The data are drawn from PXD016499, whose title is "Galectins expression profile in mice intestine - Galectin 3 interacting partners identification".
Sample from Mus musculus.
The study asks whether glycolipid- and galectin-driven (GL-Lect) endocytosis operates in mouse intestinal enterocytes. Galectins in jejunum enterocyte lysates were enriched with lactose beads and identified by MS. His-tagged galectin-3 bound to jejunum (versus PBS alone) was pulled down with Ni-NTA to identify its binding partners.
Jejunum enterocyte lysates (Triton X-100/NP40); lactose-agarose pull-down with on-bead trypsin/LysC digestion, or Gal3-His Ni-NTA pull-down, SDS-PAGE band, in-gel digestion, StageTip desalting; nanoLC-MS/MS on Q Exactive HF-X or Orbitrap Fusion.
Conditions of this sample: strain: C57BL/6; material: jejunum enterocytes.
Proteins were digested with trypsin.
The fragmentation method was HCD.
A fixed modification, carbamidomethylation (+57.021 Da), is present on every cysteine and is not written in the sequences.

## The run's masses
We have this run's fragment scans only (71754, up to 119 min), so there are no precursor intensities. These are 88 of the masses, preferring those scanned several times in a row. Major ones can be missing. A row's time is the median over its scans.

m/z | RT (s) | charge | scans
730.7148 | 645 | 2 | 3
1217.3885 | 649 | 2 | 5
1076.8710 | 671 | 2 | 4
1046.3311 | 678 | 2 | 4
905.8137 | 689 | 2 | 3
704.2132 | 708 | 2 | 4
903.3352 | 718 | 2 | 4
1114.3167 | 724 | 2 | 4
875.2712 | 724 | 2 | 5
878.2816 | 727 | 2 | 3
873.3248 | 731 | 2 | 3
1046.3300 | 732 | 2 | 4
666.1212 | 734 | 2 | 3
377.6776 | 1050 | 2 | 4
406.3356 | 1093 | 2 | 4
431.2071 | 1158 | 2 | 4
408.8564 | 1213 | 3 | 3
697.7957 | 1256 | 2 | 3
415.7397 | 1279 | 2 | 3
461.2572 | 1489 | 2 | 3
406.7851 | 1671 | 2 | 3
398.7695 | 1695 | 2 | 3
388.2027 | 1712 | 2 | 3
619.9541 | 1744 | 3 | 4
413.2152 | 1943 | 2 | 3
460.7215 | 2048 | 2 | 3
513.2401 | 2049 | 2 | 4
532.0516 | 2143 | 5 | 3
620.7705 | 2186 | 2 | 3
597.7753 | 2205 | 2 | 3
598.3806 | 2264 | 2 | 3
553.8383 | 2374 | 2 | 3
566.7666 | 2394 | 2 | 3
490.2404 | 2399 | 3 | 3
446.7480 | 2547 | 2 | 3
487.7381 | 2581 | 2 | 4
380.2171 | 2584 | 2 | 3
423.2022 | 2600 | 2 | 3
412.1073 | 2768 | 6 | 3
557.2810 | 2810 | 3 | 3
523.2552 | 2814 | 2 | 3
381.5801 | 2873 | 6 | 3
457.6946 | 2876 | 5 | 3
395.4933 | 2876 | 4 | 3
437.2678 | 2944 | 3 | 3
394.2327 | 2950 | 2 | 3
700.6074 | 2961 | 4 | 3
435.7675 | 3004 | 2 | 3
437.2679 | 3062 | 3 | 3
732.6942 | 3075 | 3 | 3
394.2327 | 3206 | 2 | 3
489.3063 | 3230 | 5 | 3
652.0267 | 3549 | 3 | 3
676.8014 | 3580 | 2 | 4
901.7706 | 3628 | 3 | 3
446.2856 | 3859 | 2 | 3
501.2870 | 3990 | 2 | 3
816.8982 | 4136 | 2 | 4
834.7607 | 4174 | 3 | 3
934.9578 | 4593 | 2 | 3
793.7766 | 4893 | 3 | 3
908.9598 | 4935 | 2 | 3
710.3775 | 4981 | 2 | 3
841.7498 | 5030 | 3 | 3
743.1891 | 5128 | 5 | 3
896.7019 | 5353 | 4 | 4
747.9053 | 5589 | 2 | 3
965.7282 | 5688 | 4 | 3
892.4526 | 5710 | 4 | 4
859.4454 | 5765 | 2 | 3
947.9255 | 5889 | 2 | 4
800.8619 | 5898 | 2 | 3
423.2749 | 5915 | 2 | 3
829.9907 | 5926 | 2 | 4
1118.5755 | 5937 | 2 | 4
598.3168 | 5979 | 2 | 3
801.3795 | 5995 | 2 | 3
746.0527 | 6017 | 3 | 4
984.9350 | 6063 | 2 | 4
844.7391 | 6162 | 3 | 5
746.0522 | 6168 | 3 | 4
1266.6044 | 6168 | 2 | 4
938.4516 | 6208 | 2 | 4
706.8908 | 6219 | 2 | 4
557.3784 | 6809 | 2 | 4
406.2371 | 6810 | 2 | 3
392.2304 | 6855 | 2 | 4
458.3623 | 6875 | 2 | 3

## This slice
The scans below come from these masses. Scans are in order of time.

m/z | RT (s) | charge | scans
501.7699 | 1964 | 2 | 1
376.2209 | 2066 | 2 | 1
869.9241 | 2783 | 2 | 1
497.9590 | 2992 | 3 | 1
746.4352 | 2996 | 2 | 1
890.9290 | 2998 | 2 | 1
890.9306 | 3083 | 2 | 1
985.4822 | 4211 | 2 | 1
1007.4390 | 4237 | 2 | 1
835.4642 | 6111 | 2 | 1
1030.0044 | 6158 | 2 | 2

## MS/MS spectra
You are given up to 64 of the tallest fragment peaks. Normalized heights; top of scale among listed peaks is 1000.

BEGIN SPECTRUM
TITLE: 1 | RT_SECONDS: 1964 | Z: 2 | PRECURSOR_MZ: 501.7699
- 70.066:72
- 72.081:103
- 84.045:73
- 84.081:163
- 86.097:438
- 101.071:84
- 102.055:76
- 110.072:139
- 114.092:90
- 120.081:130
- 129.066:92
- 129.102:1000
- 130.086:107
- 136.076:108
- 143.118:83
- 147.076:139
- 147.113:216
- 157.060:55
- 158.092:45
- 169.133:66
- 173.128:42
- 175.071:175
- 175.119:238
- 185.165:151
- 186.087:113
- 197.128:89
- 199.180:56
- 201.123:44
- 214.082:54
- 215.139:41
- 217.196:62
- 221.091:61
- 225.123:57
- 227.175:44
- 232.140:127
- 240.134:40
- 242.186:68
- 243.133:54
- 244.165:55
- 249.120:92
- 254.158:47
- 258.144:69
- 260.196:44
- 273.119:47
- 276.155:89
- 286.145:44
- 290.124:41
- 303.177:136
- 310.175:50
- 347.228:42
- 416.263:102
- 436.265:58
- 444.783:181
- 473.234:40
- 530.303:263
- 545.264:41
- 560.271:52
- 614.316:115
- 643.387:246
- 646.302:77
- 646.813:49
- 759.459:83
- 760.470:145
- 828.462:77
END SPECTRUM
Likeliest peptide: SSGQLNLAGR, 99%
Explained peaks: 175.12 is y1 | 232.14 is y2 | 303.18 is y3 | 416.26 is y4 | 530.30 is y5 | 643.39 is y6 | 828.46 is y8 | 175.07 is b2 | 473.23 is b5 | 158.09 is y1-NH3 | 157.06 is b2-H2O | 214.08 is b3-H2O | 147.08 is a2 | 273.12 is internal SGQ | 84.05 is Q-NH3 immonium | 86.10 is L/I immonium | 101.07 is Q immonium

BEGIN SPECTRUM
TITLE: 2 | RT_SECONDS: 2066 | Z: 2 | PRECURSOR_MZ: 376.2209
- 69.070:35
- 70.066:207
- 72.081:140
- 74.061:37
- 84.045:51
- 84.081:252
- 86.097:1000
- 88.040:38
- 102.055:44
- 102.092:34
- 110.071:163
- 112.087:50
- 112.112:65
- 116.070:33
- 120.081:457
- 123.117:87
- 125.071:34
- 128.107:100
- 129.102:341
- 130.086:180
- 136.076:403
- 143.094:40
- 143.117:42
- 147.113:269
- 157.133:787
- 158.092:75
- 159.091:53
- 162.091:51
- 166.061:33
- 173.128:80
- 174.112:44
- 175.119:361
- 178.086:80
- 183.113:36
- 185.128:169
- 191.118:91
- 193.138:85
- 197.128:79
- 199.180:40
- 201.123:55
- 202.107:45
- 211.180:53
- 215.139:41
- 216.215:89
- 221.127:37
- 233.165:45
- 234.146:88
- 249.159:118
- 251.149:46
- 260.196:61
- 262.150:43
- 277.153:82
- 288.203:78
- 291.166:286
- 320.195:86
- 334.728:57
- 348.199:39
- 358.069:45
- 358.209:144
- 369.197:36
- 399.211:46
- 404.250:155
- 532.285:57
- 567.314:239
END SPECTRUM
Likeliest peptide: ALYLGSK, 98%
Explained peaks: 147.11 is y1 | 234.15 is y2 | 291.17 is y3 | 404.25 is y4 | 567.31 is y5 | 185.13 is b2 | 129.10 is y1-H2O | 130.09 is y1-NH3 | 157.13 is a2 | 320.20 is a3 | 249.16 is internal LY-CO | 277.15 is internal LY | 84.08 is K-NH3 immonium | 86.10 is L/I immonium | 136.08 is Y immonium

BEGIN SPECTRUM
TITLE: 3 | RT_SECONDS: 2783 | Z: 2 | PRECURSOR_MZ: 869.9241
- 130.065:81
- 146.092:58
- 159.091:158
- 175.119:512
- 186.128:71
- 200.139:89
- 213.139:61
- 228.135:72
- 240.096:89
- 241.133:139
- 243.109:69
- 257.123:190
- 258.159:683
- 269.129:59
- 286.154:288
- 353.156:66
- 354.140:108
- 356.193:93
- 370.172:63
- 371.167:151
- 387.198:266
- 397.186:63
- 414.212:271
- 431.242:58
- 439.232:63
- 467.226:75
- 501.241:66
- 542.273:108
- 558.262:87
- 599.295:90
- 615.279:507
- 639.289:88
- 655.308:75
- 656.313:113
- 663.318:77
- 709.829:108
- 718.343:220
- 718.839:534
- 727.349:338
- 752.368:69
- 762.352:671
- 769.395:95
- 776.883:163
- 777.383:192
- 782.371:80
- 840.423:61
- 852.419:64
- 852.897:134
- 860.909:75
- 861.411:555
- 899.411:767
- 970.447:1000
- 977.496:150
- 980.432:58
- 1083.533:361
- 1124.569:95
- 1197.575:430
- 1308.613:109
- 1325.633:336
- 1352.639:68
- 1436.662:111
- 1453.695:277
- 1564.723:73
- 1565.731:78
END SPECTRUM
Likeliest peptide: WVQQNIAHFGGNPDR, 99%
Explained peaks: 175.12 is y1 | 387.20 is y3 | 501.24 is y4 | 558.26 is y5 | 615.28 is y6 | 762.35 is y7 | 899.41 is y8 | 970.45 is y9 | 1083.53 is y10 | 1197.58 is y11 | 599.30 is y11^2+ | 1325.63 is y12 | 663.32 is y12^2+ | 1453.70 is y13 | 727.35 is y13^2+ | 776.88 is y14^2+ | 286.15 is b2 | 414.21 is b3 | 542.27 is b4 | 656.31 is b5 | 769.40 is b6 | 977.50 is b8 | 1124.57 is b9 | 1352.64 is b12 | 1564.72 is b14 | 370.17 is y3-NH3 | 1308.61 is y12-NH3 | 1436.66 is y13-NH3 | 718.34 is y13-H2O^2+ | 718.84 is y13-NH3^2+ | 397.19 is b3-NH3 | 639.29 is b5-NH3 | 752.37 is b6-NH3 | 258.16 is a2 | 860.91 is precursor-H2O^2+ | 861.41 is precursor-NH3^2+ | 200.14 is internal VQ-CO | 228.14 is internal VQ | 243.11 is internal QN | 257.12 is internal QQ | 356.19 is internal VQQ | 371.17 is internal QQN | 159.09 is W immonium | 777.38 is y14^2+ isotope | 1565.73 is b14 isotope

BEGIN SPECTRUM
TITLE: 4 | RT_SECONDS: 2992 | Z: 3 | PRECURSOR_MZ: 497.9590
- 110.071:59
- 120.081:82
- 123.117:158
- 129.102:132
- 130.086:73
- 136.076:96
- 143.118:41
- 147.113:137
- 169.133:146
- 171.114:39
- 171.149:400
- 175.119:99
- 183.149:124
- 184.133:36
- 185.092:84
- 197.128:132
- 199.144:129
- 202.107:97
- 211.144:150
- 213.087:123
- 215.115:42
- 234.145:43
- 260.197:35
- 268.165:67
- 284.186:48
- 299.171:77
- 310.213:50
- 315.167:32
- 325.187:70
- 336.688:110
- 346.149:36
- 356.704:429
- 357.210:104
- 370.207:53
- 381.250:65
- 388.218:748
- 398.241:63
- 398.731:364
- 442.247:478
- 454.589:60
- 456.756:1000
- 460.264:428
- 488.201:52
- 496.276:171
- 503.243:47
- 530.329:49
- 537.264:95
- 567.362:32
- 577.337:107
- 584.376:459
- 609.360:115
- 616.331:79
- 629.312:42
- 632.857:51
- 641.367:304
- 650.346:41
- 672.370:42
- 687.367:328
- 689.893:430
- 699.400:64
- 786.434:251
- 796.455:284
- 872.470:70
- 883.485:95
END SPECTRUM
Likeliest peptide: IPQERPAAVELLR, 90%
Explained peaks: 175.12 is y1 | 530.33 is y4 | 577.34 is y10^2+ | 641.37 is y11^2+ | 689.89 is y12^2+ | 460.26 is y12^3+ | 211.14 is b2 | 632.86 is y11-NH3^2+ | 183.15 is a2
Looks chimeric with: LPVALDPGSK/2 at m/z 498.79, with 147.11 is y1 | 234.15 is y2 | 310.21 is b3 | 381.25 is b4 | 388.22 is y4 | 503.24 is y5 | 609.36 is b6 | 616.33 is y6 | 687.37 is y7 | 786.43 is y8 | 883.49 is y9

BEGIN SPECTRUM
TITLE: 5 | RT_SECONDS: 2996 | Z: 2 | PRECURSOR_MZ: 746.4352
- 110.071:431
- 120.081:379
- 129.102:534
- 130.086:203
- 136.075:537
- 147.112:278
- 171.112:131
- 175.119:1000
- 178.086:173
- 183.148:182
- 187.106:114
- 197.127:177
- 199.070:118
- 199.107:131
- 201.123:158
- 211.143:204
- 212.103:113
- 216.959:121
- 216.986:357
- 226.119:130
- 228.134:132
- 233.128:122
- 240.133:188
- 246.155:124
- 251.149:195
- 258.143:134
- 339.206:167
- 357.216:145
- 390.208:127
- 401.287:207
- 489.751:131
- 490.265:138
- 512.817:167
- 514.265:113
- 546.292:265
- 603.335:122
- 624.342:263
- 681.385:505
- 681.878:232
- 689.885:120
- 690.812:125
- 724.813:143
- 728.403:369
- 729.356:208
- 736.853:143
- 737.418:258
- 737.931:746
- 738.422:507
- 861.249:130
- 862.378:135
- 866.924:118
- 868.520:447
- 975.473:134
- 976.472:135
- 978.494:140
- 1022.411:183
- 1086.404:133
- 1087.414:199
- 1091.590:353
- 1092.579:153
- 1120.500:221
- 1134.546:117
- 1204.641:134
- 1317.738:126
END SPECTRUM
Same neutral mass as scan 4, in a different charge state and at about the same time. Recurring here: scan 4's b2, y1 and y12^2+.
Likeliest peptide: IPQERPAAVELLR, 99%
Explained peaks: 175.12 is y1 | 401.29 is y3 | 868.52 is y8 | 512.82 is y9^2+ | 689.89 is y12^2+ | 211.14 is b2 | 339.21 is b3 | 624.34 is b5 | 1091.59 is b10 | 546.29 is b10^2+ | 1204.64 is b11 | 1317.74 is b12 | 681.39 is y12-NH3^2+ | 183.15 is a2 | 737.42 is precursor-H2O^2+ | 737.93 is precursor-NH3^2+ | 240.13 is internal PAA

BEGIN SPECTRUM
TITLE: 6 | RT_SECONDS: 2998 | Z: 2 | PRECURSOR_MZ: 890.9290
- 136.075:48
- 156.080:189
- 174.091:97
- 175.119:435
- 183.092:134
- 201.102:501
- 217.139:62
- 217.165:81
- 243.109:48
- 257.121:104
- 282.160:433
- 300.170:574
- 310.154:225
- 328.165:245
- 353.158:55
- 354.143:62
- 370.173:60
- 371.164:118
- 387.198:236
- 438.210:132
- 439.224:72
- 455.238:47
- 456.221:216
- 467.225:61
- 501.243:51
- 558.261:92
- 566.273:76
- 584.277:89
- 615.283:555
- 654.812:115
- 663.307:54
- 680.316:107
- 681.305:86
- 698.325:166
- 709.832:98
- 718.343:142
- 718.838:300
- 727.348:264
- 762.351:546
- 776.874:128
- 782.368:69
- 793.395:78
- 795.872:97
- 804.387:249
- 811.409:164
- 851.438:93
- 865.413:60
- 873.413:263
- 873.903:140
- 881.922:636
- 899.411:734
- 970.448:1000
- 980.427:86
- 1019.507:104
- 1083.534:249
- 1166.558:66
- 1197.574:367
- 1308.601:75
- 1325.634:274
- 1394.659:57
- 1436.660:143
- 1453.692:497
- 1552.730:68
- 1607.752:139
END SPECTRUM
Relative to scan 3, the neutral mass is about 42.01 Da heavier. The peaks in common include that scan's y7, y8, y9, y10, y11, y12, y13 and y13^2+. Moved by the same mass: scan 3's b2 to 328.17, b3 to 456.22, b4 to 584.28, b5 to 698.33, b6 to 811.41.
Likeliest peptide: [Acetyl]-WVQQNIAHFGGNPDR, 50%; or none of these, 50%
Explained peaks: 175.12 is y1 | 387.20 is y3 | 501.24 is y4 | 558.26 is y5 | 615.28 is y6 | 762.35 is y7 | 899.41 is y8 | 970.45 is y9 | 1083.53 is y10 | 1197.57 is y11 | 1325.63 is y12 | 1453.69 is y13 | 727.35 is y13^2+ | 328.17 is b2 | 456.22 is b3 | 584.28 is b4 | 698.33 is b5 | 811.41 is b6 | 1019.51 is b8 | 1394.66 is b12 | 370.17 is y3-NH3 | 1308.60 is y12-NH3 | 654.81 is y12-NH3^2+ | 1436.66 is y13-NH3 | 718.34 is y13-H2O^2+ | 718.84 is y13-NH3^2+ | 310.15 is b2-H2O | 438.21 is b3-H2O | 566.27 is b4-H2O | 680.32 is b5-H2O | 681.31 is b5-NH3 | 793.40 is b6-H2O | 865.41 is b7-NH3 | 201.10 is a1 | 300.17 is a2 | 881.92 is precursor-H2O^2+ | 243.11 is internal QN | 371.16 is internal QQN

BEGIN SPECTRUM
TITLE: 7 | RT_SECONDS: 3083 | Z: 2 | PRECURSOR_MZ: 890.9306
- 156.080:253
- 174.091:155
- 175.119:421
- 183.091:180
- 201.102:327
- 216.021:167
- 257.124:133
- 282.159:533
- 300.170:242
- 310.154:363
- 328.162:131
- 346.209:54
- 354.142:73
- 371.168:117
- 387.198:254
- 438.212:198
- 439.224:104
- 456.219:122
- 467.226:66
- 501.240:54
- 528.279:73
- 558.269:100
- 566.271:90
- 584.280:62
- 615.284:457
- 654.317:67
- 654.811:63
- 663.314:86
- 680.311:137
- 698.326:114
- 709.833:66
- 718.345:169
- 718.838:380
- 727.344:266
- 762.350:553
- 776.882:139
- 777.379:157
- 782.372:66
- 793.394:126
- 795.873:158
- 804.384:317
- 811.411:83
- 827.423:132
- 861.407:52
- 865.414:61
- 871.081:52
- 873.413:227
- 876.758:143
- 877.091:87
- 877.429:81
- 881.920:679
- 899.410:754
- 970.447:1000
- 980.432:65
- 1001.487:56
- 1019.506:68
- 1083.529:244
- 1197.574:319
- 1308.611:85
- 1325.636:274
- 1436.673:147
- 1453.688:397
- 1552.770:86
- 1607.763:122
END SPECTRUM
Against scan 3, the neutral mass is about 42.01 Da heavier. Shared peaks include scan 3's y9, y10, y11, y12, y12^2+, y13, y13^2+ and y14^2+. Moved by the same mass: scan 3's b2 to 328.16, b3 to 456.22, b4 to 584.28, b5 to 698.33, b6 to 811.41.
Likeliest peptide: [Acetyl]-WVQQNIAHFGGNPDR, 70%; or none of these, 30%
Explained peaks: 175.12 is y1 | 387.20 is y3 | 501.24 is y4 | 615.28 is y6 | 762.35 is y7 | 899.41 is y8 | 970.45 is y9 | 1083.53 is y10 | 1197.57 is y11 | 1325.64 is y12 | 663.31 is y12^2+ | 1453.69 is y13 | 727.34 is y13^2+ | 1552.77 is y14 | 776.88 is y14^2+ | 328.16 is b2 | 456.22 is b3 | 584.28 is b4 | 698.33 is b5 | 811.41 is b6 | 1019.51 is b8 | 1308.61 is y12-NH3 | 654.32 is y12-H2O^2+ | 654.81 is y12-NH3^2+ | 1436.67 is y13-NH3 | 718.35 is y13-H2O^2+ | 718.84 is y13-NH3^2+ | 310.15 is b2-H2O | 438.21 is b3-H2O | 566.27 is b4-H2O | 680.31 is b5-H2O | 793.39 is b6-H2O | 865.41 is b7-NH3 | 1001.49 is b8-H2O | 201.10 is a1 | 300.17 is a2 | 881.92 is precursor-H2O^2+ | 257.12 is internal QQ | 371.17 is internal QQN | 777.38 is y14^2+ isotope

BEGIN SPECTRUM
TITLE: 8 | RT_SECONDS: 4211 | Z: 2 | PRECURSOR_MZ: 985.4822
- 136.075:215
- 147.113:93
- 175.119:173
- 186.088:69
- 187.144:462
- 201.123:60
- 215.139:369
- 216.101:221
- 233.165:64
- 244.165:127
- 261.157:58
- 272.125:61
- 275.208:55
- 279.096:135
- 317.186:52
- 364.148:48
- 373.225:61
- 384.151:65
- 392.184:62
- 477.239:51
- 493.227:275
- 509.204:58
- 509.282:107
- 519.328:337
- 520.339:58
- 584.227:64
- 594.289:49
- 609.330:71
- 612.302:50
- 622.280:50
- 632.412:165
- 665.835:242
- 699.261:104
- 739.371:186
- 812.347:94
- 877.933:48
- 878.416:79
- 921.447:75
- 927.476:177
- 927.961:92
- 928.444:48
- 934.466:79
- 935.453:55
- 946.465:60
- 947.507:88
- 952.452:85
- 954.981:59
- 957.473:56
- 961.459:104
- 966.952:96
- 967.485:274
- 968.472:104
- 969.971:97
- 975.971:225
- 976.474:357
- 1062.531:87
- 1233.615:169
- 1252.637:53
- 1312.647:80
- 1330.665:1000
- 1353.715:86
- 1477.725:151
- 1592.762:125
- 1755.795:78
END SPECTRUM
Likeliest peptide: TLYDFPGNDAEDLPFKK, 99%
Explained peaks: 147.11 is y1 | 275.21 is y2 | 519.33 is y4 | 632.41 is y5 | 947.51 is y8 | 1062.53 is y9 | 1233.62 is y11 | 1330.67 is y12 | 665.84 is y12^2+ | 1477.73 is y13 | 739.37 is y13^2+ | 1592.76 is y14 | 1755.80 is y15 | 878.42 is y15^2+ | 215.14 is b2 | 493.23 is b4 | 1312.65 is y12-H2O | 622.28 is b5-H2O | 187.14 is a2 | 976.47 is precursor-H2O^2+ | 279.10 is internal YD | 373.23 is internal PFK | 384.15 is internal PGND | 392.18 is internal LYD | 584.23 is internal PGNDAE | 136.08 is Y immonium

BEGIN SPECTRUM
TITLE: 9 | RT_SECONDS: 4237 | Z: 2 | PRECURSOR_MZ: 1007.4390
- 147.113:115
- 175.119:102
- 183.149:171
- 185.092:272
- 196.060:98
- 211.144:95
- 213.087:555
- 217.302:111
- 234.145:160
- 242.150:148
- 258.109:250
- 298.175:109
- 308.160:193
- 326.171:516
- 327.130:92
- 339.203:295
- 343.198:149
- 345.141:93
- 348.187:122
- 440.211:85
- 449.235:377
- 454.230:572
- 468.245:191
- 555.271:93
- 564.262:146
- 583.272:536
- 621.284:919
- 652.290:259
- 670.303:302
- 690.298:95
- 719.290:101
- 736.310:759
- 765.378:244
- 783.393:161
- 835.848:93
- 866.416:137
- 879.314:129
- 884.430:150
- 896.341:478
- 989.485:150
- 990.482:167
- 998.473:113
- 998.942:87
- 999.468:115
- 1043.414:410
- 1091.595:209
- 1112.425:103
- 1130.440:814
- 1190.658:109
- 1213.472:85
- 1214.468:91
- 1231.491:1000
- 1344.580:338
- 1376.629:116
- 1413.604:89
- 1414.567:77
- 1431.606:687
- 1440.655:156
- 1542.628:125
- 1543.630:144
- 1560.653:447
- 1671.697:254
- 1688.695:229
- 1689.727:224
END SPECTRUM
Likeliest peptide: DPIQESLTSFCN[Deamidated]GDTNSK, 99%
Explained peaks: 147.11 is y1 | 234.15 is y2 | 348.19 is y3 | 449.24 is y4 | 564.26 is y5 | 621.28 is y6 | 736.31 is y7 | 896.34 is y8 | 1043.41 is y9 | 1130.44 is y10 | 1231.49 is y11 | 1344.58 is y12 | 1431.61 is y13 | 1560.65 is y14 | 1688.70 is y15 | 213.09 is b2 | 326.17 is b3 | 454.23 is b4 | 583.27 is b5 | 670.30 is b6 | 783.39 is b7 | 884.43 is b8 | 719.29 is y7-NH3 | 879.31 is y8-NH3 | 1112.43 is y10-H2O | 1213.47 is y11-H2O | 1214.47 is y11-NH3 | 1413.60 is y13-H2O | 1414.57 is y13-NH3 | 1542.63 is y14-H2O | 1543.63 is y14-NH3 | 835.85 is y15-H2O^2+ | 308.16 is b3-H2O | 652.29 is b6-H2O | 765.38 is b7-H2O | 185.09 is a2 | 298.18 is a3 | 183.15 is internal PI-CO | 211.14 is internal PI | 242.15 is internal IQ | 258.11 is internal QE | 327.13 is internal QES-H2O | 339.20 is internal PIQ | 345.14 is internal QES | 468.25 is internal PIQE

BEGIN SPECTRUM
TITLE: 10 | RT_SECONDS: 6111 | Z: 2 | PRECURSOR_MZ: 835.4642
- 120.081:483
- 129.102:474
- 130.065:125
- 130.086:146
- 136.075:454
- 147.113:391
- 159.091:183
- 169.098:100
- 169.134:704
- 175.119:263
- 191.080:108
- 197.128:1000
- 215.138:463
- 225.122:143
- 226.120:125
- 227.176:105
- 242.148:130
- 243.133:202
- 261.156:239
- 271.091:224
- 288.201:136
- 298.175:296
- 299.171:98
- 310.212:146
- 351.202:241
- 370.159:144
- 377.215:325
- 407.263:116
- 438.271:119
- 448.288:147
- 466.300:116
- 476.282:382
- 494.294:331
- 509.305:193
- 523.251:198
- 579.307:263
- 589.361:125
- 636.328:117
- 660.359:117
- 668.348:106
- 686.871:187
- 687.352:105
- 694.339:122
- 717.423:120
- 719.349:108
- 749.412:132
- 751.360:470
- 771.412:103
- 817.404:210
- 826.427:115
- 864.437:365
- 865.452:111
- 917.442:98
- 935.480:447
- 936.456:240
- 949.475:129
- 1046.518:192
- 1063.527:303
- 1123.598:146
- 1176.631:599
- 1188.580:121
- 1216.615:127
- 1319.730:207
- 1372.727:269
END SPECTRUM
Likeliest peptide: [Delta:H(2)C(2)]-LGTPVLQALGDGDFIK, 75%; or none of these, 25%
Explained peaks: 147.11 is y1 | 407.26 is y3 | 579.31 is y5 | 694.34 is y6 | 751.36 is y7 | 864.44 is y8 | 935.48 is y9 | 1063.53 is y10 | 1176.63 is y11 | 1372.73 is y13 | 686.87 is y13^2+ | 197.13 is b2 | 298.18 is b3 | 494.29 is b5 | 129.10 is y1-H2O | 130.09 is y1-NH3 | 1046.52 is y10-NH3 | 377.22 is b4-H2O | 476.28 is b5-H2O | 589.36 is b6-H2O | 717.42 is b7-H2O | 169.13 is a2 | 466.30 is a5 | 242.15 is internal LQ | 310.21 is internal PVL | 438.27 is internal PVLQ | 509.31 is internal PVLQA | 120.08 is F immonium

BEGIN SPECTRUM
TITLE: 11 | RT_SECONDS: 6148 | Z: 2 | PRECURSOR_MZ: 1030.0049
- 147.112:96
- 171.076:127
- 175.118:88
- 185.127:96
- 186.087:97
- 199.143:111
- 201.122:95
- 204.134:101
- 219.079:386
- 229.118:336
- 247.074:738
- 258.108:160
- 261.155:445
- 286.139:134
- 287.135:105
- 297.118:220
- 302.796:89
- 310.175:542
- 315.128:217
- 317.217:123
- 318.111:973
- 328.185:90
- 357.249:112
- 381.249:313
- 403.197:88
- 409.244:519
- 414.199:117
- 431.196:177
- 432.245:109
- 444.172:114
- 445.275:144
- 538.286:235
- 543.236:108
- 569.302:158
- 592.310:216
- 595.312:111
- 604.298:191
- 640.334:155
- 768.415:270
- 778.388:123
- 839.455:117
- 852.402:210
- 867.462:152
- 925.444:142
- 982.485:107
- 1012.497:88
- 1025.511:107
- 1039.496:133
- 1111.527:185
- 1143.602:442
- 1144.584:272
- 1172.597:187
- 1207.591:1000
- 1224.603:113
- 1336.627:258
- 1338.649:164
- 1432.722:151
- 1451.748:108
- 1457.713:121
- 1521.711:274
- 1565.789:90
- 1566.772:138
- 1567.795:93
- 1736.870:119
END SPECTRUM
Likeliest peptide: [Gln->pyro-Glu]-QVVVEGQEPANFWM[Oxidation]ALGGK, 99%
Explained peaks: 147.11 is y1 | 204.13 is y2 | 261.16 is y3 | 445.28 is y5 | 592.31 is y6 | 778.39 is y7 | 1039.50 is y9 | 1207.59 is y11 | 604.30 is y11^2+ | 1336.63 is y12 | 1521.71 is y14 | 310.18 is b3 | 409.24 is b4 | 538.29 is b5 | 595.31 is b6 | 852.40 is b8 | 1457.71 is y14-CH4SO | 381.25 is a4 | 286.14 is internal VEG | 297.12 is internal EGQ-H2O | 315.13 is internal EGQ | 328.19 is internal VVE | 414.20 is internal VEGQ | 444.17 is internal EGQE

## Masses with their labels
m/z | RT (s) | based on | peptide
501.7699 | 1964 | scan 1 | SSGQLNLAGR
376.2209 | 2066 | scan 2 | ALYLGSK
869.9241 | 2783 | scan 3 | WVQQNIAHFGGNPDR
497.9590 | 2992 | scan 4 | IPQERPAAVELLR
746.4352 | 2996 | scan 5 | IPQERPAAVELLR
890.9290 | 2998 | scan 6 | [Acetyl]-WVQQNIAHFGGNPDR (uncertain)
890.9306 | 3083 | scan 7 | [Acetyl]-WVQQNIAHFGGNPDR (uncertain)
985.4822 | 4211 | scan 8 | TLYDFPGNDAEDLPFKK
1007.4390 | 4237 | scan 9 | DPIQESLTSFCN[Deamidated]GDTNSK
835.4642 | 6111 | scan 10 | [Delta:H(2)C(2)]-LGTPVLQALGDGDFIK (uncertain)
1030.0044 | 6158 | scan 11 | [Gln->pyro-Glu]-QVVVEGQEPANFWM[Oxidation]ALGGK